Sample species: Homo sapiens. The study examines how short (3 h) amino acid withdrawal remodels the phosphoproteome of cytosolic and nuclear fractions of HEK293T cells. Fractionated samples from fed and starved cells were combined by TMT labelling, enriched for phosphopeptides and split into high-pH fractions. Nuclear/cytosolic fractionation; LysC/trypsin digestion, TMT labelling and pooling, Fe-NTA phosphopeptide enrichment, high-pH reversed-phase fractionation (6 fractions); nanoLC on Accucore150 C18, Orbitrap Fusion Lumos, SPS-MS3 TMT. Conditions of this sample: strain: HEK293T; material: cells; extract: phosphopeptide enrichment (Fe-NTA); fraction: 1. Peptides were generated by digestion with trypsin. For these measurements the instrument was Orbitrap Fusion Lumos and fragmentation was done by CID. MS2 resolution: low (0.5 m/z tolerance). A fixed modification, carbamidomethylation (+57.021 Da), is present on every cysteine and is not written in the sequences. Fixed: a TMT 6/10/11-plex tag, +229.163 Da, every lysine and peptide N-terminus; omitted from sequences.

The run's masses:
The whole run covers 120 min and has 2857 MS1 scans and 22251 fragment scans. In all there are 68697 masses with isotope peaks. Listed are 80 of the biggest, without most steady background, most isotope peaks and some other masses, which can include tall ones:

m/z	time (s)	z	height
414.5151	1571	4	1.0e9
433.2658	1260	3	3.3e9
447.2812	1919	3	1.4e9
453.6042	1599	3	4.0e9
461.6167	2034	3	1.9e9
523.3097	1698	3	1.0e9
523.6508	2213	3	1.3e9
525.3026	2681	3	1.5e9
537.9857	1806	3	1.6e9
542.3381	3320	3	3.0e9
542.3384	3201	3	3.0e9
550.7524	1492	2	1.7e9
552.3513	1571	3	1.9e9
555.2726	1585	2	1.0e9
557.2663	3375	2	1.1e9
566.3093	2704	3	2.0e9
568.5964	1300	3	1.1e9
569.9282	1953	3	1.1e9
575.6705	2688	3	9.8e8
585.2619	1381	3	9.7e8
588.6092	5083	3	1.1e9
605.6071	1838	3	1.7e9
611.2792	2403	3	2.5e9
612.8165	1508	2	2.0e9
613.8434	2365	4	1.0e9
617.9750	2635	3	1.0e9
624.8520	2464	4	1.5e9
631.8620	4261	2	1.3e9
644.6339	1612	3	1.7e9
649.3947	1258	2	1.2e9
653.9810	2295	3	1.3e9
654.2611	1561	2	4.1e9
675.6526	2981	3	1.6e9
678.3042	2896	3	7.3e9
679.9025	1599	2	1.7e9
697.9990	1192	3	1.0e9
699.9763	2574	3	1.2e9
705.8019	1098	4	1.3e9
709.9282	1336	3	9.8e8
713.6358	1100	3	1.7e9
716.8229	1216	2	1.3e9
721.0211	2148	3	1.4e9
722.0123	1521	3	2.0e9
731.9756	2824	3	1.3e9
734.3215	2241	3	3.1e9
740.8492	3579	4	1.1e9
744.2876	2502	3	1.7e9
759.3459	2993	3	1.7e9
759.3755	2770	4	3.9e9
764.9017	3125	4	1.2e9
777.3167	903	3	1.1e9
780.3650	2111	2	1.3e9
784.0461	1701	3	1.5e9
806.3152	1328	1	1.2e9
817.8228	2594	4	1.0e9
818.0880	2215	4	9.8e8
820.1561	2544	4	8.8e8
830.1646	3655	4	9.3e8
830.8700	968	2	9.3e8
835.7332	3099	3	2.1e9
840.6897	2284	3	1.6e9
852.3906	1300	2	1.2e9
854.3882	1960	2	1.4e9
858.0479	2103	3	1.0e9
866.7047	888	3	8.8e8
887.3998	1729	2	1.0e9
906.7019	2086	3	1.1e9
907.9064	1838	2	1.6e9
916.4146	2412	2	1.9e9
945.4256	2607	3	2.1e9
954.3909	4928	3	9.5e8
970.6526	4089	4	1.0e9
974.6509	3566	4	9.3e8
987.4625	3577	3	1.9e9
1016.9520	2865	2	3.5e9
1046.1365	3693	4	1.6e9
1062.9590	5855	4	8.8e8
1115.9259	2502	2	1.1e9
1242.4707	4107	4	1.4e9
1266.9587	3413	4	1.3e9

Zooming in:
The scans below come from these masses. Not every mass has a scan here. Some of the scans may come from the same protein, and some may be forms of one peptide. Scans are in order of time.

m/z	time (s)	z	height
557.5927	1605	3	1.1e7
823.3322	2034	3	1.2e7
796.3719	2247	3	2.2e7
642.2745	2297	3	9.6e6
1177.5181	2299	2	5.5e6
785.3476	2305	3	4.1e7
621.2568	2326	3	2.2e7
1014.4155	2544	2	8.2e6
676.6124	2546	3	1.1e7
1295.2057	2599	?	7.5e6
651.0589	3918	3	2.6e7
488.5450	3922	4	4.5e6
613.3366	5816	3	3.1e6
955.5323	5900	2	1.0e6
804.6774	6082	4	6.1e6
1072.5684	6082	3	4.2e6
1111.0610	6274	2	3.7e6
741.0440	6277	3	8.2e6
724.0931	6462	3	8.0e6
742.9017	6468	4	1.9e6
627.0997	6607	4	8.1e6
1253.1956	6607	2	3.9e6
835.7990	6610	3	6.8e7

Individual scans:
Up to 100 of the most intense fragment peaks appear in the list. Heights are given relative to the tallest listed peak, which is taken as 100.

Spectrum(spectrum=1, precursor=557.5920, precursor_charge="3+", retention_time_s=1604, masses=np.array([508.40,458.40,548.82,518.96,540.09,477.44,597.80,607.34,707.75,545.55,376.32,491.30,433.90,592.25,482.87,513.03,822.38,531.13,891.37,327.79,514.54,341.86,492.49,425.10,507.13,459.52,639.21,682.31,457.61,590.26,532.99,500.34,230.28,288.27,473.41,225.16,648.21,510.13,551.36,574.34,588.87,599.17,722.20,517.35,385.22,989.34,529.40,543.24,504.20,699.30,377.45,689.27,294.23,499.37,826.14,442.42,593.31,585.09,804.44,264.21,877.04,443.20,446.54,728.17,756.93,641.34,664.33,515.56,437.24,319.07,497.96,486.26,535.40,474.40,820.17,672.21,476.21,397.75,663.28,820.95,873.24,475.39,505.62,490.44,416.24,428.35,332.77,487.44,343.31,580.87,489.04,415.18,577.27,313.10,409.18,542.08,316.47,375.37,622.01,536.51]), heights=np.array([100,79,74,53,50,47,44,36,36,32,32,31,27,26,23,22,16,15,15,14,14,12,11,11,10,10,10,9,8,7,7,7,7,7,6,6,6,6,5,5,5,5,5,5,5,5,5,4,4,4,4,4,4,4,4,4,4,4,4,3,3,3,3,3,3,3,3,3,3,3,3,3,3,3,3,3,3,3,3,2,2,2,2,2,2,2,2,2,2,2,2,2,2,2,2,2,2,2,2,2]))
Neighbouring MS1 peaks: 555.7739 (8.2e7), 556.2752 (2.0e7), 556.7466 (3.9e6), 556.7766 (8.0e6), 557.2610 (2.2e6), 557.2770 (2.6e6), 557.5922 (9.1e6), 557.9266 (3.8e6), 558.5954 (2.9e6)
Plausible peptides: {"LDSHS[+79.9663]DDDTK": "secure"}
Protein: Centrosome-associated protein 350 (CEP350, Q5VT06)
Peak identities: [(458.40, "b2"), (548.82, "b8-H3PO4^2"), (540.09, "b7^2"), (477.44, "y2"), (597.80, "b8^2"), (607.34, "y8^2"), (707.75, "y4"), (545.55, "b3"), (376.32, "y1"), (491.30, "b7-H3PO4^2"), (433.90, "b6-H3PO4^2"), (592.25, "y3"), (482.87, "b6^2"), (822.38, "y5"), (341.86, "b4^2"), (425.10, "b5^2"), (459.52, "b2+i"), (682.31, "b4"), (377.45, "y1+i"), (593.31, "y3+i")]

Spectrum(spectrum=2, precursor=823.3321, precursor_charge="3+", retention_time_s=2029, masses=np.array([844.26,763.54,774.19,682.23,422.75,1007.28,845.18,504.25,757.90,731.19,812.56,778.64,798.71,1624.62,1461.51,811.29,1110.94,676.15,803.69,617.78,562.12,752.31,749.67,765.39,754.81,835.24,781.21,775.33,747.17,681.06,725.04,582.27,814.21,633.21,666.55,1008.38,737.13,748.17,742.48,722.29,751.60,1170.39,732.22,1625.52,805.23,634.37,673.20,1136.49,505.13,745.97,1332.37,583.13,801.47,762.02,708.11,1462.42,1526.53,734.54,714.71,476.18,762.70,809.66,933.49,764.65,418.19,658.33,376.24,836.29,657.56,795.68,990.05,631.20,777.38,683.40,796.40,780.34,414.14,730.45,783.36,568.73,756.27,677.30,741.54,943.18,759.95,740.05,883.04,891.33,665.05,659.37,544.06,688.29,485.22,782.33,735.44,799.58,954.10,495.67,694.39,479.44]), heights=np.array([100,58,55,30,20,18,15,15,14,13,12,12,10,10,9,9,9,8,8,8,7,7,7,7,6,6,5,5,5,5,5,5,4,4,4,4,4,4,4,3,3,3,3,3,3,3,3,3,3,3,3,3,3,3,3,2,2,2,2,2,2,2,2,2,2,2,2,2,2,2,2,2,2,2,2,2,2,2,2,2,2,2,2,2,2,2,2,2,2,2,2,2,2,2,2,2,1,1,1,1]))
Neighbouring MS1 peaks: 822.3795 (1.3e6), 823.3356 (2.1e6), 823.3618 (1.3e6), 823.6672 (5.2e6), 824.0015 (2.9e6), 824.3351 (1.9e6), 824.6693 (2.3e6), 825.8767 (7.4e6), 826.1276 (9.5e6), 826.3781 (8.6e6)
Plausible peptides: {"DAS[+79.9663]PTPST[+79.9663]DAEYPANGSGADR": "uncertain", "DAS[+79.9663]PTPS[+79.9663]TDAEYPANGSGADR": "uncertain", "DASPT[+79.9663]PST[+79.9663]DAEYPANGSGADR": "outside chance", "DASPT[+79.9663]PS[+79.9663]TDAEYPANGSGADR": "outside chance"}
Same sequence; the site is what is uncertain.
Protein: Cytoplasmic protein NCK2 (NCK2, O43639)
Peak identities under the best match: [(844.26, "y9"), (763.54, "b12-H3PO4^2"), (682.23, "b11-H3PO4^2"), (422.75, "y9^2"), (1007.28, "y10"), (845.18, "y9+i"), (504.25, "y10^2"), (731.19, "b11^2"), (812.56, "b12^2 or b13-H3PO4^2"), (1624.62, "b12"), (1461.51, "b11"), (676.15, "y7"), (803.69, "b12-H2O^2"), (617.78, "b10-H3PO4^2"), (562.12, "y6"), (752.31, "y14^2"), (781.21, "b5"), (1008.38, "y10+i"), (1625.52, "b12+i"), (1136.49, "y11"), (1332.37, "b10"), (1462.42, "b11+i"), (1526.53, "b12-H3PO4"), (933.49, "b16-H3PO4^2"), (418.19, "y4"), (780.34, "b6-H3PO4"), (677.30, "y7+i"), (782.33, "b5+i")]

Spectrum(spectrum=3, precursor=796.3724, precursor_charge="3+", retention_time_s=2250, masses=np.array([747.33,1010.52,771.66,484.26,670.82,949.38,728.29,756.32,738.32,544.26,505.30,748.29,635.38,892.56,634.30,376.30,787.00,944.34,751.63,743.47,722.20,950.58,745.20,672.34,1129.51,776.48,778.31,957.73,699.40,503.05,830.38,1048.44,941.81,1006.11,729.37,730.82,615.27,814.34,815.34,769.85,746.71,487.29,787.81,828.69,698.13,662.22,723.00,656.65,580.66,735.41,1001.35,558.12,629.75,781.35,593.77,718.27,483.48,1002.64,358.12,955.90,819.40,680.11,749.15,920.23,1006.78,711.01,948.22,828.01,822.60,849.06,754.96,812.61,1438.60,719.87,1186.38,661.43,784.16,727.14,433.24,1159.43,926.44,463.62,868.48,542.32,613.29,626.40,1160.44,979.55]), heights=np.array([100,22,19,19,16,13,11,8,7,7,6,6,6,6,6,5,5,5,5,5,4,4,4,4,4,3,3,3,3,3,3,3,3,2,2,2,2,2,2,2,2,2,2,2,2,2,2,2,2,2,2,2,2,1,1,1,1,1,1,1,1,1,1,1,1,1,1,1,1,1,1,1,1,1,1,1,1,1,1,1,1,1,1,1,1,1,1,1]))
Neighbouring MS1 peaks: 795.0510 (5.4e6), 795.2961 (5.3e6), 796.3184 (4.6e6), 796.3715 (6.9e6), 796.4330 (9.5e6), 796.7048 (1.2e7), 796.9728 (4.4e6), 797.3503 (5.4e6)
Plausible peptides: {"QEAGISEGQGT[+79.9663]AGEEEEK": "secure"}
Protein: Density-regulated protein (DENR, O43583)
Peak identities: [(670.82, "b12-H3PO4^2"), (949.38, "y6"), (728.29, "b5"), (505.30, "y2"), (635.38, "b11-H3PO4^2"), (892.56, "y5"), (634.30, "y3"), (376.30, "y1"), (787.00, "y12^2"), (944.34, "b7"), (722.20, "y11^2"), (1129.51, "b9"), (699.40, "b13-H3PO4^2"), (830.38, "y13^2"), (729.37, "b5+i"), (615.27, "b4")]

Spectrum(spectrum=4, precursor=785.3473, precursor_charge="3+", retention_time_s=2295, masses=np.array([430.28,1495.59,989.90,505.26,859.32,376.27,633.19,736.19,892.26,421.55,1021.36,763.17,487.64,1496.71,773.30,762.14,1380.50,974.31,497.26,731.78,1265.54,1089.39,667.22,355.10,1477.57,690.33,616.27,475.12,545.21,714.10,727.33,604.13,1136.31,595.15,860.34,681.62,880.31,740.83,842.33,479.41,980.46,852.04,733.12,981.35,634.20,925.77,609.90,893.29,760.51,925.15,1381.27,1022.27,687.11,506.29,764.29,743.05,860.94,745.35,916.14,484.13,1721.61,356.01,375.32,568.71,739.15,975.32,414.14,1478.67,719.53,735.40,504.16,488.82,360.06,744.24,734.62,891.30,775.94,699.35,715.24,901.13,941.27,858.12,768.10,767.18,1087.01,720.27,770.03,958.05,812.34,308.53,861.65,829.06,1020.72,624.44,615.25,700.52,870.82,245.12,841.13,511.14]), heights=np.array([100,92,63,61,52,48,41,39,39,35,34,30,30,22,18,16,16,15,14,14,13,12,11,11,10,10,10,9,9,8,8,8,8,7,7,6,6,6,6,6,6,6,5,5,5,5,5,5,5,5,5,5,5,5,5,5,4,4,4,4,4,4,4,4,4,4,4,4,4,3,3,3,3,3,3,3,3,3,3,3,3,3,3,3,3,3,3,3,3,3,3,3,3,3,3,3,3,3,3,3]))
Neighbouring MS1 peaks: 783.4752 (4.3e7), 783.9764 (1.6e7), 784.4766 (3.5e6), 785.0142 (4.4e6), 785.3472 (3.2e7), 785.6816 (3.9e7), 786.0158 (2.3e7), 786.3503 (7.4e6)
Plausible peptides: {"PST[+79.9663]PAEEDEDDPEQEK": "favoured", "PS[+79.9663]TPAEEDEDDPEQEK": "outside chance"}
Same sequence; the site is what is uncertain.
Protein: Histone-lysine N-methyltransferase SETD1A (SETD1A, O15047)
Peak identities under the best match: [(430.28, "y5^2"), (1495.59, "b11"), (989.90, "b15^2"), (505.26, "y2"), (859.32, "y5"), (376.27, "y1"), (633.19, "y3 or b9^2"), (892.26, "b6"), (1021.36, "b7"), (763.17, "b5"), (487.64, "y6^2"), (1496.71, "b11+i"), (762.14, "y4"), (1380.50, "b10"), (974.31, "y6"), (497.26, "b3-H3PO4"), (731.78, "y10^2"), (1265.54, "b9"), (1089.39, "y7"), (667.22, "y9^2"), (1477.57, "b11-H2O"), (616.27, "y3-NH3"), (545.21, "y7^2"), (1136.31, "b8"), (595.15, "b3"), (860.34, "y5+i"), (880.31, "y13^2"), (842.33, "y5-NH3"), (609.90, "y8^2"), (893.29, "b6+i"), (1022.27, "b7+i"), (506.29, "y2+i"), (764.29, "b5+i"), (1721.61, "b13"), (568.71, "b8^2"), (975.32, "y6+i"), (414.14, "b2"), (1478.67, "b11-H2O+i"), (699.35, "b11-H3PO4^2"), (812.34, "b13-H3PO4^2"), (615.25, "y3-H2O")]

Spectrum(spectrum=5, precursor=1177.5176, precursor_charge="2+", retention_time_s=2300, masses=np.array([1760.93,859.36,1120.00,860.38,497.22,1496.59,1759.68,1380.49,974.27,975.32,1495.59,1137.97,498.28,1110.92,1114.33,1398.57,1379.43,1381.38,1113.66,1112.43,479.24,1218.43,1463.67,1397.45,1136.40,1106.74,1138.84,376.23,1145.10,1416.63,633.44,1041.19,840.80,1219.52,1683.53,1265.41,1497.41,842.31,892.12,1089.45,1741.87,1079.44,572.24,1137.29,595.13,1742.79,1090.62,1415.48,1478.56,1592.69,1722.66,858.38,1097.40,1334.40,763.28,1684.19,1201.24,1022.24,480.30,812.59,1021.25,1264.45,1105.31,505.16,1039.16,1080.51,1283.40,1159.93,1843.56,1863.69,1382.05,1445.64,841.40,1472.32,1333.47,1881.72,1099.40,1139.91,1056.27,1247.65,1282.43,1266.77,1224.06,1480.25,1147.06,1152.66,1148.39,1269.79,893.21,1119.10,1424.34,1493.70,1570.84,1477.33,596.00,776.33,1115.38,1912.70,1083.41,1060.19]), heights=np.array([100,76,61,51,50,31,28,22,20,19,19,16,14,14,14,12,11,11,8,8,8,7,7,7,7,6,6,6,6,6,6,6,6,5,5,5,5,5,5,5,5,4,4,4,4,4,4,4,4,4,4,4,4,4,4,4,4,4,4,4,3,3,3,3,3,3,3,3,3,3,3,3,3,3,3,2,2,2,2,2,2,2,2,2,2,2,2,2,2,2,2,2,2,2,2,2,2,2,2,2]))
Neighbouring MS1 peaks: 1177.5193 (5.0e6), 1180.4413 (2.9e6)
Plausible peptides: {"PST[+79.9663]PAEEDEDDPEQEK": "favoured", "PS[+79.9663]TPAEEDEDDPEQEK": "outside chance"}
Same sequence; the site is what is uncertain.
Protein: Histone-lysine N-methyltransferase SETD1A (SETD1A, O15047)
Peak identities under the best match: [(859.36, "y5"), (860.38, "y5+i"), (497.22, "b3-H3PO4"), (1759.68, "y13"), (1380.49, "b10"), (974.27, "y6"), (1495.59, "b11"), (498.28, "b3-H3PO4+i"), (1381.38, "b10+i"), (1218.43, "y8"), (1397.45, "b11-H3PO4"), (1136.40, "b8"), (376.23, "y1"), (633.44, "y3"), (1219.52, "y8+i"), (1265.41, "b9"), (842.31, "y5-NH3"), (1089.45, "y7"), (1137.29, "b8+i"), (595.13, "b3"), (1592.69, "b12"), (763.28, "b5"), (1021.25, "b7"), (505.16, "y2"), (841.40, "y5-H2O"), (1333.47, "y9"), (1282.43, "b10-H3PO4"), (596.00, "b3+i")]

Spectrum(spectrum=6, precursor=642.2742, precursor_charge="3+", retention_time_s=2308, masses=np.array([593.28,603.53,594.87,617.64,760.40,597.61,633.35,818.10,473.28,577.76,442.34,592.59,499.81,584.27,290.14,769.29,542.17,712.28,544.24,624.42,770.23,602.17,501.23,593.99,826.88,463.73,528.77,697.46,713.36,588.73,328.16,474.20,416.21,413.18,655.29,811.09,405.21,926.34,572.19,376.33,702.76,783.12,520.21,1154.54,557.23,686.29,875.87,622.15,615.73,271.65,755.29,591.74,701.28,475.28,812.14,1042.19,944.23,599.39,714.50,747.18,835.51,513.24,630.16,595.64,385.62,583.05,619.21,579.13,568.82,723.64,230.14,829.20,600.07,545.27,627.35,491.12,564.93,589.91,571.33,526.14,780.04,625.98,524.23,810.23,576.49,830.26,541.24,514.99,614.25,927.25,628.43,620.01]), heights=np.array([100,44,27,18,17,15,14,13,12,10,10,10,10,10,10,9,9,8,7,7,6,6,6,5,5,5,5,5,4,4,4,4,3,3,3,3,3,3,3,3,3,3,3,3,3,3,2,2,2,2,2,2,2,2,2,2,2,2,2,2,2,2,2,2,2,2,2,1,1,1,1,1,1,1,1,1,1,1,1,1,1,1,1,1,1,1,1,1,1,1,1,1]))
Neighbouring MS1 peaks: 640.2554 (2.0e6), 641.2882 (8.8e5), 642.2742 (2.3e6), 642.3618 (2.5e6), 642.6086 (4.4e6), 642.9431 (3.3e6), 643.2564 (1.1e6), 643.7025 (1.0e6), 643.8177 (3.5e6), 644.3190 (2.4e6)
Plausible peptides: {"ADGATS[+79.9663]DDLDLHDDR": "probable", "ADGAT[+79.9663]SDDLDLHDDR": "outside chance"}
Same sequence; the site is what is uncertain.
Protein: Tight junction protein 1 (TJP1, Q07157)
Peak identities under the best match: [(818.10, "b13^2"), (473.28, "b3"), (442.34, "y7^2"), (499.81, "y8^2"), (290.14, "y2"), (769.29, "b13-H3PO4^2"), (542.17, "y4"), (712.28, "b12-H3PO4^2"), (544.24, "b4"), (826.88, "b14-H3PO4^2"), (474.20, "b3+i"), (416.21, "b2"), (655.29, "y5"), (405.21, "y3"), (557.23, "y9^2"), (875.87, "b14^2"), (271.65, "y4^2"), (755.29, "y13^2"), (591.74, "y10-H3PO4^2"), (545.27, "b4+i")]

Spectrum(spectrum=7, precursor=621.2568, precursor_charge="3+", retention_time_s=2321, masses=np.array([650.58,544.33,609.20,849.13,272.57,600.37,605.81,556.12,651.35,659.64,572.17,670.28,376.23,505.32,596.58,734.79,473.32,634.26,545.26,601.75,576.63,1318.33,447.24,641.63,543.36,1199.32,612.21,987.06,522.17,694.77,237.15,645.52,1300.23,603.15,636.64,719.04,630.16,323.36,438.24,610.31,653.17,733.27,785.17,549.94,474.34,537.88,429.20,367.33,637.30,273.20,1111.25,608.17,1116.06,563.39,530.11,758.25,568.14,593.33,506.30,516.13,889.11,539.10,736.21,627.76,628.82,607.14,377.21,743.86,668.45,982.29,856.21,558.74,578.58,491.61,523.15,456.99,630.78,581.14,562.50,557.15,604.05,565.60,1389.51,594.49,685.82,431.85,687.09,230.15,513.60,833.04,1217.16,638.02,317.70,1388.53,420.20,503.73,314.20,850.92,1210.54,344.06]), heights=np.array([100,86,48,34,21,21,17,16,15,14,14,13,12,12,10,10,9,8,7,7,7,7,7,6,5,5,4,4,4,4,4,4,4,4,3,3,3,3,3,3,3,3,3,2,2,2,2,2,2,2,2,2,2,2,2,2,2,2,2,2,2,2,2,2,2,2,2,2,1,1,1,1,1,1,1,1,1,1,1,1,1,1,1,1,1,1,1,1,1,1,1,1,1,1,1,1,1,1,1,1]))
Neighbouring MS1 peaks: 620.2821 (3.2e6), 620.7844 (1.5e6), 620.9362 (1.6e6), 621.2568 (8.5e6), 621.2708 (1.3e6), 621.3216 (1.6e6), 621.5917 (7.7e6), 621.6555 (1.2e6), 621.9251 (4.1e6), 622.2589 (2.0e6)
Plausible peptides: {"QADS[+79.9663]EM[+15.9949]T[+79.9663]GYVVTR": "favoured", "QADS[+79.9663]EM[+15.9949]TGY[+79.9663]VVTR": "outside chance"}
Same sequence; the site is what is uncertain.
Protein: Mitogen-activated protein kinase 12 (MAPK12, P53778), if the peptide is right
Peak identities under the best match: [(544.33, "b3"), (272.57, "b3^2"), (659.64, "y10^2"), (545.26, "b3+i"), (1318.33, "y10"), (694.77, "b9^2"), (438.24, "y7^2"), (637.30, "y5")]

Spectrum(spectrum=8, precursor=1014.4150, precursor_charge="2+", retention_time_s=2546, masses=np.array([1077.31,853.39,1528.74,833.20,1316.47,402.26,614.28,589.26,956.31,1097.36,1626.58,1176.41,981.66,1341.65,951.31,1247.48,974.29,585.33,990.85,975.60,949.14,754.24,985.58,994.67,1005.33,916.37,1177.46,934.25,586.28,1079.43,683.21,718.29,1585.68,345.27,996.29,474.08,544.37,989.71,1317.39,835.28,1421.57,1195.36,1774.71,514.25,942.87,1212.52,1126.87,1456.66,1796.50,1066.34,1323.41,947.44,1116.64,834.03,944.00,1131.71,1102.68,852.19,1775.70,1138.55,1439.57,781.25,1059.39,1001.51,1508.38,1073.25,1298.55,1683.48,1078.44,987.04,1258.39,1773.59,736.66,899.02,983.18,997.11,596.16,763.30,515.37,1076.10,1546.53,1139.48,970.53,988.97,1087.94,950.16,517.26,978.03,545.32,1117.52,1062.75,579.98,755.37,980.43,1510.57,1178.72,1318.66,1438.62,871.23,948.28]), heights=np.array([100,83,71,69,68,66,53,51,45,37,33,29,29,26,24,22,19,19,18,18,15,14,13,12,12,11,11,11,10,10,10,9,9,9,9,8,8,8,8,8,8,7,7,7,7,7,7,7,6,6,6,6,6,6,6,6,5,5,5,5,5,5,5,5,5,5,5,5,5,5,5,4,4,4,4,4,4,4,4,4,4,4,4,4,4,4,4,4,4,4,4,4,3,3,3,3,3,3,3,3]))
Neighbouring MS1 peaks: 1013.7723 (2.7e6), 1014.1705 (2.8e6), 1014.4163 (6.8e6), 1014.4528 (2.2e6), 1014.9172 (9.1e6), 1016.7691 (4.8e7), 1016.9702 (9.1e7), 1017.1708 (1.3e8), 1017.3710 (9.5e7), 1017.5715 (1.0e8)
Plausible peptides: {"DEDEDEDVAS[+79.9663]PDGLGR": "secure"}
Protein: Zinc finger and BTB domain-containing protein 7A (ZBTB7A, O95365)
Peak identities: [(1077.31, "b7"), (853.39, "y9-H3PO4"), (833.20, "b5"), (1316.47, "b10-H3PO4"), (402.26, "y4"), (614.28, "y6"), (589.26, "b3"), (1097.36, "y11-H3PO4"), (1626.58, "b12"), (1176.41, "b8"), (1341.65, "y13-H3PO4"), (951.31, "y9"), (1247.48, "b9"), (754.24, "y8-H3PO4"), (1005.33, "precursor-H2O^2"), (934.25, "a6"), (683.21, "y7-H3PO4"), (718.29, "b4"), (1585.68, "y15-H3PO4 or b13-H3PO4"), (345.27, "y3 or b1"), (474.08, "b2"), (1317.39, "b10-H3PO4+i"), (835.28, "y8-NH3"), (1421.57, "y13-H2O"), (1195.36, "y11"), (1212.52, "y12-H3PO4"), (1456.66, "y14-H3PO4"), (1066.34, "y10"), (834.03, "b5+i"), (1439.57, "y13"), (781.25, "y7"), (1059.39, "b7-H2O"), (1078.44, "b7+i"), (763.30, "y7-H2O"), (517.26, "y5"), (755.37, "y8-H3PO4+i")]

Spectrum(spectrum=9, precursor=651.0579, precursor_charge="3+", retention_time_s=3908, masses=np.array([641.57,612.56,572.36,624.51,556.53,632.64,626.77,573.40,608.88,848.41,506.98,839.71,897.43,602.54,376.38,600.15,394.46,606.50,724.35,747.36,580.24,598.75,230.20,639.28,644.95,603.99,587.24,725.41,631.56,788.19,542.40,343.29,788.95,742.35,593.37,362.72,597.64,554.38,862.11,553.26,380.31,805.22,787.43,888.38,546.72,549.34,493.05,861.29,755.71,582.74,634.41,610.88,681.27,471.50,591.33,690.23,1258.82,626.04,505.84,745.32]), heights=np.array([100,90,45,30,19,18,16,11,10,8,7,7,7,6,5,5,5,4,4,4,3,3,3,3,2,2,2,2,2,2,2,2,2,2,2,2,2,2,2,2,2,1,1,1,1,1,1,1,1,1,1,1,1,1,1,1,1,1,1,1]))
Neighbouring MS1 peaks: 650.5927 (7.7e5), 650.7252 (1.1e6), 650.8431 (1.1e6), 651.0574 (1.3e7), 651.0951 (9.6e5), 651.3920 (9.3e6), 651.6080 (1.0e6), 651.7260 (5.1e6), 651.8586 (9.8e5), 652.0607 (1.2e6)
Plausible peptides: {"ISKPGAVST[+79.9663]PVK": "probable", "ISKPGAVS[+79.9663]TPVK": "outside chance"}
Same sequence; the site is what is uncertain.
Protein: Tight junction protein 1 (TJP1, Q07157)
Peak identities under the best match: [(641.57, "b9-H3PO4^2"), (572.36, "y3"), (556.53, "b7^2"), (573.40, "y3+i"), (506.98, "b6^2"), (376.38, "y1"), (600.15, "b8^2"), (394.46, "b3^2")]

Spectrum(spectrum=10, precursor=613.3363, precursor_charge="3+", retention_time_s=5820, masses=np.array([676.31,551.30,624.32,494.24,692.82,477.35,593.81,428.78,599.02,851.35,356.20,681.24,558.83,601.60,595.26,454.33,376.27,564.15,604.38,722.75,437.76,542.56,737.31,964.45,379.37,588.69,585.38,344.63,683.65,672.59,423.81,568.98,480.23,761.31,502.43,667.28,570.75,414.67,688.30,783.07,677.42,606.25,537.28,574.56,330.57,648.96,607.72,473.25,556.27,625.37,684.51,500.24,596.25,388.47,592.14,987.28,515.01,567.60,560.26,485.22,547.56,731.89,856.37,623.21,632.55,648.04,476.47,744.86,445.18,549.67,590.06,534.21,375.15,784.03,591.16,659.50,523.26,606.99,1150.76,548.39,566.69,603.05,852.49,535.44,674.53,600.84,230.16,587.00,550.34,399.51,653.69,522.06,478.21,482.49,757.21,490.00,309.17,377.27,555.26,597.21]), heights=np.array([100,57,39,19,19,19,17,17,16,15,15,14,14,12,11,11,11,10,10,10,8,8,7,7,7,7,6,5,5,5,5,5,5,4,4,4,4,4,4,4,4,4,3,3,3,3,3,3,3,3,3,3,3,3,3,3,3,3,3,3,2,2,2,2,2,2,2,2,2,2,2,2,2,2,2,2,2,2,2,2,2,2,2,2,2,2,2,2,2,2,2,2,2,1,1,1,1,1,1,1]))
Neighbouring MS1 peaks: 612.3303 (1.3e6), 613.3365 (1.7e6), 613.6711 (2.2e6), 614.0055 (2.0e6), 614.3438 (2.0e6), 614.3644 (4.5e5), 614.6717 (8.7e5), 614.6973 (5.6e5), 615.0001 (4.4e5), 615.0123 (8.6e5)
Plausible peptides: {"GS[+79.9663]PHSVINIFTK": "secure"}
Protein: Centrosome-associated protein 350 (CEP350, Q5VT06)
Peak identities: [(551.30, "b3 or b8^2"), (624.32, "y3"), (494.24, "b7^2"), (692.82, "y10^2"), (477.35, "y2"), (428.78, "b6-H2O^2"), (599.02, "b9-H2O^2"), (851.35, "y5"), (356.20, "b2-H3PO4"), (681.24, "b10^2"), (558.83, "b9-H3PO4^2"), (454.33, "b2"), (376.27, "y1"), (722.75, "b11-H2O^2"), (437.76, "b6^2"), (737.31, "y4"), (964.45, "y6"), (502.43, "b8-H3PO4^2"), (688.30, "b4"), (625.37, "y3+i"), (731.89, "b11^2"), (632.55, "b10-H3PO4^2"), (445.18, "b7-H3PO4^2"), (852.49, "y5+i"), (478.21, "y2+i"), (377.27, "y1+i")]

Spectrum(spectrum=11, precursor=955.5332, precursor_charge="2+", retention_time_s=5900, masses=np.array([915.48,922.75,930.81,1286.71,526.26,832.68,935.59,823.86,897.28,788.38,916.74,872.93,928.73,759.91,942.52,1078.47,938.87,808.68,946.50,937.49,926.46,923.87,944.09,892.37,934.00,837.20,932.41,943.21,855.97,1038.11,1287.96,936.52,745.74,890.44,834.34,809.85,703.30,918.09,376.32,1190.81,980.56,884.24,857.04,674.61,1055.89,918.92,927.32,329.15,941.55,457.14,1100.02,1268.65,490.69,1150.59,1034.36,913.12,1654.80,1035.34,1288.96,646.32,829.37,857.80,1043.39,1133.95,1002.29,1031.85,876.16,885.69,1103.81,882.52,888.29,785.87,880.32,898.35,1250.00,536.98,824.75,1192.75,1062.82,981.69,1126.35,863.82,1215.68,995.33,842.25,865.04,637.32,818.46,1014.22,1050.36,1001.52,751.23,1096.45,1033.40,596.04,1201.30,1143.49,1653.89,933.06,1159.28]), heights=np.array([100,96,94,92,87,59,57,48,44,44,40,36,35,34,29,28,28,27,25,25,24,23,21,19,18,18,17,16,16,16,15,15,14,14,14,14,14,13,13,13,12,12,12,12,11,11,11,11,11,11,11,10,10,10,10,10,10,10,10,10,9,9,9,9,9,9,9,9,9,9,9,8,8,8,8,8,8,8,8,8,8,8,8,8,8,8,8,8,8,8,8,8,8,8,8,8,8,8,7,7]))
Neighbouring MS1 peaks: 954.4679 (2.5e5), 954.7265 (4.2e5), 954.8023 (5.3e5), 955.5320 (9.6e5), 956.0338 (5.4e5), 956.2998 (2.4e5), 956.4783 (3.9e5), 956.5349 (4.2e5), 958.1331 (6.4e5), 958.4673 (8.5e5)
Plausible peptides: no confident match

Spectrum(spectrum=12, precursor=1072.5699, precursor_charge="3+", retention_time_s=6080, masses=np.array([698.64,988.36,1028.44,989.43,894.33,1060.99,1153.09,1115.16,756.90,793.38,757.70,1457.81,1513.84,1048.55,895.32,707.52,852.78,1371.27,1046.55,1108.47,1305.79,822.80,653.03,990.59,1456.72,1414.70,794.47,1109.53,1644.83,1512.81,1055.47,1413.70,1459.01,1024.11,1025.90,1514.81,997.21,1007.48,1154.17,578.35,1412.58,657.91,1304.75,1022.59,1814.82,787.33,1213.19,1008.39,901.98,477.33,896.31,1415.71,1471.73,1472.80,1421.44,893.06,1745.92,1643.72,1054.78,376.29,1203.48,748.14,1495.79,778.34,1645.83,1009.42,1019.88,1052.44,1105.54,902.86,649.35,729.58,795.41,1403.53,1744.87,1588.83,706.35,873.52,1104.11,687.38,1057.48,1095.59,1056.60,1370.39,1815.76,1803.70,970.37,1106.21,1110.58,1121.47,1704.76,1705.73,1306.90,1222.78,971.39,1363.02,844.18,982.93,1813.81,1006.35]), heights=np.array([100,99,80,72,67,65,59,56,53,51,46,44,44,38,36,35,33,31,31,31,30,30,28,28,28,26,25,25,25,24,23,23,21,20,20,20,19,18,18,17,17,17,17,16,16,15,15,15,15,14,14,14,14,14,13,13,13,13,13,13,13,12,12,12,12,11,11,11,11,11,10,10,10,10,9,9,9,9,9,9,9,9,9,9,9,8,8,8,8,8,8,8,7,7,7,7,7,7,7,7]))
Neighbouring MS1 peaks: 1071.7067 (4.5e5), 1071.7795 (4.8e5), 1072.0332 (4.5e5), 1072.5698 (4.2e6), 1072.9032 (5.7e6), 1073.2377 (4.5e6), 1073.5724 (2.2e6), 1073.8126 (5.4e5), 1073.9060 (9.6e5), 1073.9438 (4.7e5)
Plausible peptides: {"TTPSATSLPQTVVMTS[+79.9663]PVTLTSQTTK": "probable"}
Protein: Cyclic AMP-dependent transcription factor ATF-1 (ATF1, P18846)
Peak identities: [(988.36, "b8"), (989.43, "b8+i"), (894.33, "y6"), (756.90, "b13^2"), (793.38, "y5"), (895.32, "y6+i"), (852.78, "y13^2 or y14-H3PO4^2"), (1108.47, "y8"), (822.80, "b14^2"), (653.03, "y10^2"), (794.47, "y5+i"), (1109.53, "y8+i"), (1512.81, "b13"), (1413.70, "b12"), (1007.48, "y7"), (578.35, "y3"), (1304.75, "y10"), (1008.39, "y7+i"), (901.98, "y14^2"), (477.33, "y2"), (1471.73, "y11"), (1472.80, "y11+i"), (1643.72, "b14"), (1054.78, "b18^2"), (376.29, "y1"), (1105.54, "y18-H2O^2 or b19^2"), (1744.87, "b15"), (706.35, "y4"), (687.38, "b5 or y11-H3PO4^2"), (1370.39, "b24^2"), (970.37, "b8-H2O"), (1704.76, "y14-H3PO4"), (1705.73, "y14-H3PO4+i"), (1813.81, "b16-H3PO4")]

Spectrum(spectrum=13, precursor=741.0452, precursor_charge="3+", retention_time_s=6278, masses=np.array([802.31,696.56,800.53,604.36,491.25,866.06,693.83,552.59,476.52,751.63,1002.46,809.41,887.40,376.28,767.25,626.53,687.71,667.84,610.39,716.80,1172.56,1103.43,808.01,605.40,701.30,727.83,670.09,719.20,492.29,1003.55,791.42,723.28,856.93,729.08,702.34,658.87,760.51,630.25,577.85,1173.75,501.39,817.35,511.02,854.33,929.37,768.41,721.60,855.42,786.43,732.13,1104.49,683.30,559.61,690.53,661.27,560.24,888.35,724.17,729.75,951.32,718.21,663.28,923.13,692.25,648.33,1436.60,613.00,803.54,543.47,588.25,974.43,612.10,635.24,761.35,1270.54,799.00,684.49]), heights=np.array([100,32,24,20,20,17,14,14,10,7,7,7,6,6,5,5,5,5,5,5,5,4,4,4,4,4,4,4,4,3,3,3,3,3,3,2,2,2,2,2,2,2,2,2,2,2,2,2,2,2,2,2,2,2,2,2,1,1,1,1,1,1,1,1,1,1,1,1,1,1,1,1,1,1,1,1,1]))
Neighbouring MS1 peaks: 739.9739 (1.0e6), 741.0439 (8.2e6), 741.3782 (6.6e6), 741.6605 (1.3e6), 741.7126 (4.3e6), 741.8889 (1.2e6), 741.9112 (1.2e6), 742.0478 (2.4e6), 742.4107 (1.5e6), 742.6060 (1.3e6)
Plausible peptides: {"TGLSLWDTS[+79.9663]PSYIDK": "secure"}
Protein: Serine/threonine-protein kinase Chk1 (CHEK1, O14757)
Peak identities: [(800.53, "b12-H2O^2"), (604.36, "y3"), (491.25, "y2"), (866.06, "b13^2"), (552.59, "b8^2"), (476.52, "y6^2"), (1002.46, "b7"), (809.41, "b12^2"), (887.40, "b6"), (376.28, "y1"), (767.25, "y4"), (667.84, "y9^2"), (610.39, "y8^2"), (1172.56, "b9-H3PO4"), (1103.43, "b8"), (605.40, "y3+i"), (701.30, "b5"), (727.83, "b11^2"), (492.29, "y2+i"), (1003.55, "b7+i"), (856.93, "b13-H2O^2"), (1173.75, "b9-H3PO4+i"), (501.39, "b3"), (854.33, "y5"), (768.41, "y4+i"), (1104.49, "b8+i"), (888.35, "b6+i")]

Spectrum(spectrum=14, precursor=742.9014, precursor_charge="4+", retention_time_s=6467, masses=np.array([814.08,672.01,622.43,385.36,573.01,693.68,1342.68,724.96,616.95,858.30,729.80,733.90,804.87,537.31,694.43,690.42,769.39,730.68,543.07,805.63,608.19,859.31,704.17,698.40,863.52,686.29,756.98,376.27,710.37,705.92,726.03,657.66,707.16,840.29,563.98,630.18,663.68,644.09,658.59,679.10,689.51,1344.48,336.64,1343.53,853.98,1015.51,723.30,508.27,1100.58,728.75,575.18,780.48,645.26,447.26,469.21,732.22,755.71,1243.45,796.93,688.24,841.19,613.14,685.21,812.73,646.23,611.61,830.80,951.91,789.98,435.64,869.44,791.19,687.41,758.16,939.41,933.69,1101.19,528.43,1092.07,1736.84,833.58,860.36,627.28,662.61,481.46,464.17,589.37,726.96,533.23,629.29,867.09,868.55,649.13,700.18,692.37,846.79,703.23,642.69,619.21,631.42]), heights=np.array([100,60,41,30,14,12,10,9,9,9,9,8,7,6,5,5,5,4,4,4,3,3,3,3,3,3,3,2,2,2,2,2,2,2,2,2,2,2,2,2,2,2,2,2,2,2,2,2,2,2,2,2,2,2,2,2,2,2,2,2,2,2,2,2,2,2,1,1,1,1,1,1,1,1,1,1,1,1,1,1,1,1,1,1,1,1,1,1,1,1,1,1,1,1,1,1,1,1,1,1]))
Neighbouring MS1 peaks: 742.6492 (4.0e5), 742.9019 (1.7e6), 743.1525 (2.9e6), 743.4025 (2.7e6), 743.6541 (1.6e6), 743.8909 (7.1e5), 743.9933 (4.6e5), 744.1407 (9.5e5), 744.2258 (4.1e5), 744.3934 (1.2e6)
Plausible peptides: {"TVSFS[+79.9663]AIEVVPAPEPPPATPPQAK": "uncertain", "TVS[+79.9663]FSAIEVVPAPEPPPATPPQAK": "outside chance", "T[+79.9663]VSFSAIEVVPAPEPPPATPPQAK": "outside chance"}
Same sequence; the site is what is uncertain.
Protein: Histone-lysine N-methyltransferase SETD1A (SETD1A, O15047)
Peak identities under the best match: [(814.08, "y14^2"), (672.01, "b10^2 or y4"), (622.43, "b9^2"), (385.36, "y5^2"), (573.01, "b8^2"), (1342.68, "b10"), (616.95, "y10^2"), (729.80, "y12^2"), (769.39, "y5"), (863.52, "y15^2"), (376.27, "y1"), (336.64, "y4^2"), (1343.53, "b10+i"), (1015.51, "b7")]

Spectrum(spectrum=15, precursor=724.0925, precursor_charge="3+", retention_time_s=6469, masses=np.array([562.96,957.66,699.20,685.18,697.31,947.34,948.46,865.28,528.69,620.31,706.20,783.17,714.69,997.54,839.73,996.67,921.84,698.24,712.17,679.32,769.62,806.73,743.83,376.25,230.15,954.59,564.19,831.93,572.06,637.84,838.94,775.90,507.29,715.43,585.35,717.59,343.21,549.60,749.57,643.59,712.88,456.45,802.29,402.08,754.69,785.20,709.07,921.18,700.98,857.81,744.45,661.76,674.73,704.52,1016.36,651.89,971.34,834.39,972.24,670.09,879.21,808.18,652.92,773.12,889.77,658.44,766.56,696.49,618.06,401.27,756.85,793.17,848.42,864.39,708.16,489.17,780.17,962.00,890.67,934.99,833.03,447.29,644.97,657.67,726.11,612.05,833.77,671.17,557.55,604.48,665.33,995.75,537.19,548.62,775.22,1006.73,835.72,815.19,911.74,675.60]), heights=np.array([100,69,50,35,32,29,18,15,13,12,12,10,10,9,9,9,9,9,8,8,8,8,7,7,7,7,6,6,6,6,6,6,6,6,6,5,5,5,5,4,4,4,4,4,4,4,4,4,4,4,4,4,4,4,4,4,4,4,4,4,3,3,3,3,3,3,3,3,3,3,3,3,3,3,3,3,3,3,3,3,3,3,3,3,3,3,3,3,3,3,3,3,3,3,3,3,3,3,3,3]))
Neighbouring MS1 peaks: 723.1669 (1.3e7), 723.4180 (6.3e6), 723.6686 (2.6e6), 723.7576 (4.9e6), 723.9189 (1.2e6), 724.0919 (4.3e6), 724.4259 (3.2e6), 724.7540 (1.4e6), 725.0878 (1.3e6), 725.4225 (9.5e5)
Plausible peptides: {"LLELKS[+79.9663]PTELMK at M+1": "probable"}
Protein: Centrosome-associated protein 350 (CEP350, Q5VT06)
Peak identities: [(562.96, "b6-H3PO4^2"), (947.34, "y6"), (948.46, "y6+i"), (865.28, "y11-H3PO4^2"), (528.69, "b5^2"), (620.31, "y3"), (783.17, "b10-H3PO4^2"), (376.25, "y1"), (507.29, "y2"), (585.35, "b3"), (343.21, "b1")]

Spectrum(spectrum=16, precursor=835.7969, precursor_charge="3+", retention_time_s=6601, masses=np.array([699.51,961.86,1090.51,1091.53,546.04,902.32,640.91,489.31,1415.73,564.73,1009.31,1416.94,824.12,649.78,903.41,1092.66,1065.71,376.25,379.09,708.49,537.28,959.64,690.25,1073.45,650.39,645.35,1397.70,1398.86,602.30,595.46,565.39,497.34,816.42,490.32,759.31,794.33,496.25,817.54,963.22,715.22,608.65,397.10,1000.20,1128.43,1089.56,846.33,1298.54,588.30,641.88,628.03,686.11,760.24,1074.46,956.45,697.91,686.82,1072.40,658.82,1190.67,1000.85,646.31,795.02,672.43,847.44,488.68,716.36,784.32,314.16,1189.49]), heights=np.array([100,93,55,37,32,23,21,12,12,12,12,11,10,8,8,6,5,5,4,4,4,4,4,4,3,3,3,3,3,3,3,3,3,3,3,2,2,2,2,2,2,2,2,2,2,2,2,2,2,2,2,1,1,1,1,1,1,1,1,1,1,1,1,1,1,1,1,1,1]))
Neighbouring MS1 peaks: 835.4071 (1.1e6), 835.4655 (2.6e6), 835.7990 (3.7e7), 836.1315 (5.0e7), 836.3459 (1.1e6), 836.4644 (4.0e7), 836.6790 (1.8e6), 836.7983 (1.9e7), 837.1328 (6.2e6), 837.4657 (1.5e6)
Plausible peptides: {"AIT[+79.9663]PPLPESTVPFSNGVLK": "secure"}
Protein: A-kinase anchor protein 1, mitochondrial (AKAP1, Q92667)
Peak identities: [(699.51, "b11-H2O^2"), (1090.51, "y8"), (1091.53, "y8+i"), (546.04, "y8^2"), (902.32, "b6"), (489.31, "y2"), (1415.73, "b11"), (564.73, "b8^2"), (1009.31, "b17^2"), (649.78, "b10-H2O^2"), (903.41, "b6+i"), (1065.71, "b18^2"), (376.25, "y1"), (959.64, "b16^2"), (645.35, "y4"), (1397.70, "b11-H2O"), (1398.86, "b11-H2O+i"), (490.32, "y2+i"), (759.31, "y5"), (760.24, "y5+i"), (646.31, "y4+i")]

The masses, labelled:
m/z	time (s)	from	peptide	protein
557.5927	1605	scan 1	LDSHS[+79.9663]DDDTK	CEP350
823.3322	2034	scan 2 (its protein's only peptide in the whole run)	DAS[+79.9663]PTPST[+79.9663]DAEYPANGSGADR (site uncertain)	NCK2 (rests on one peptide)
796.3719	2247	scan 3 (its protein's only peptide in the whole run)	QEAGISEGQGT[+79.9663]AGEEEEK	DENR (rests on one peptide)
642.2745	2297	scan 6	ADGATS[+79.9663]DDLDLHDDR (site uncertain)	TJP1
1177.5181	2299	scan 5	PST[+79.9663]PAEEDEDDPEQEK (site uncertain)	SETD1A
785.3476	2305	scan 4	PST[+79.9663]PAEEDEDDPEQEK (site uncertain)	SETD1A
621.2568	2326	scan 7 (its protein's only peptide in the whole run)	QADS[+79.9663]EM[+15.9949]T[+79.9663]GYVVTR (uncertain)	MAPK12, if the peptide is right (rests on one peptide)
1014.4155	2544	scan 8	DEDEDEDVAS[+79.9663]PDGLGR	ZBTB7A
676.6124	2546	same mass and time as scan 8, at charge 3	DEDEDEDVAS[+79.9663]PDGLGR	ZBTB7A
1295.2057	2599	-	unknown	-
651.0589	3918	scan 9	ISKPGAVST[+79.9663]PVK (site uncertain)	TJP1
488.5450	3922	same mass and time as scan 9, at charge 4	ISKPGAVST[+79.9663]PVK (site uncertain)	TJP1
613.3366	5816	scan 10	GS[+79.9663]PHSVINIFTK	CEP350
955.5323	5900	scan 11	unknown	-
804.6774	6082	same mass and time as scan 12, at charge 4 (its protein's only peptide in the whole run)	TTPSATSLPQTVVMTS[+79.9663]PVTLTSQTTK	ATF1 (rests on one peptide)
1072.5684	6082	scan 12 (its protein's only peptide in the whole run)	TTPSATSLPQTVVMTS[+79.9663]PVTLTSQTTK	ATF1 (rests on one peptide)
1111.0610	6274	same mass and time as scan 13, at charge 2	TGLSLWDTS[+79.9663]PSYIDK	CHEK1
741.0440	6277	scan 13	TGLSLWDTS[+79.9663]PSYIDK	CHEK1
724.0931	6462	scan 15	LLELKS[+79.9663]PTELMK at M+1	CEP350
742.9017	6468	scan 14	TVSFS[+79.9663]AIEVVPAPEPPPATPPQAK (site uncertain)	SETD1A
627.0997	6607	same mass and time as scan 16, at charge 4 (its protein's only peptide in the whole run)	AIT[+79.9663]PPLPESTVPFSNGVLK	AKAP1 (rests on one peptide)
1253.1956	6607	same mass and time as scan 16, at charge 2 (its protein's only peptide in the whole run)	AIT[+79.9663]PPLPESTVPFSNGVLK	AKAP1 (rests on one peptide)
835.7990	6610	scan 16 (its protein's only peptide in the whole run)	AIT[+79.9663]PPLPESTVPFSNGVLK	AKAP1 (rests on one peptide)

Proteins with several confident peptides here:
- Scans 1, 10 and 15: 3 peptides of Centrosome-associated protein 350 (CEP350, Q5VT06). These scans cover residues 1060-1071, 1803-1812 and 2455-2466 of its 3117 residues.
- Scans 4, 5 and 14: 2 peptides of Histone-lysine N-methyltransferase SETD1A (SETD1A, O15047). These scans cover residues 914-929 and 1167-1190 of its 1707 residues.
- Scans 6 and 9: 2 peptides of Tight junction protein 1 (TJP1, Q07157). These scans cover residues 346-357 and 805-819 of its 1748 residues.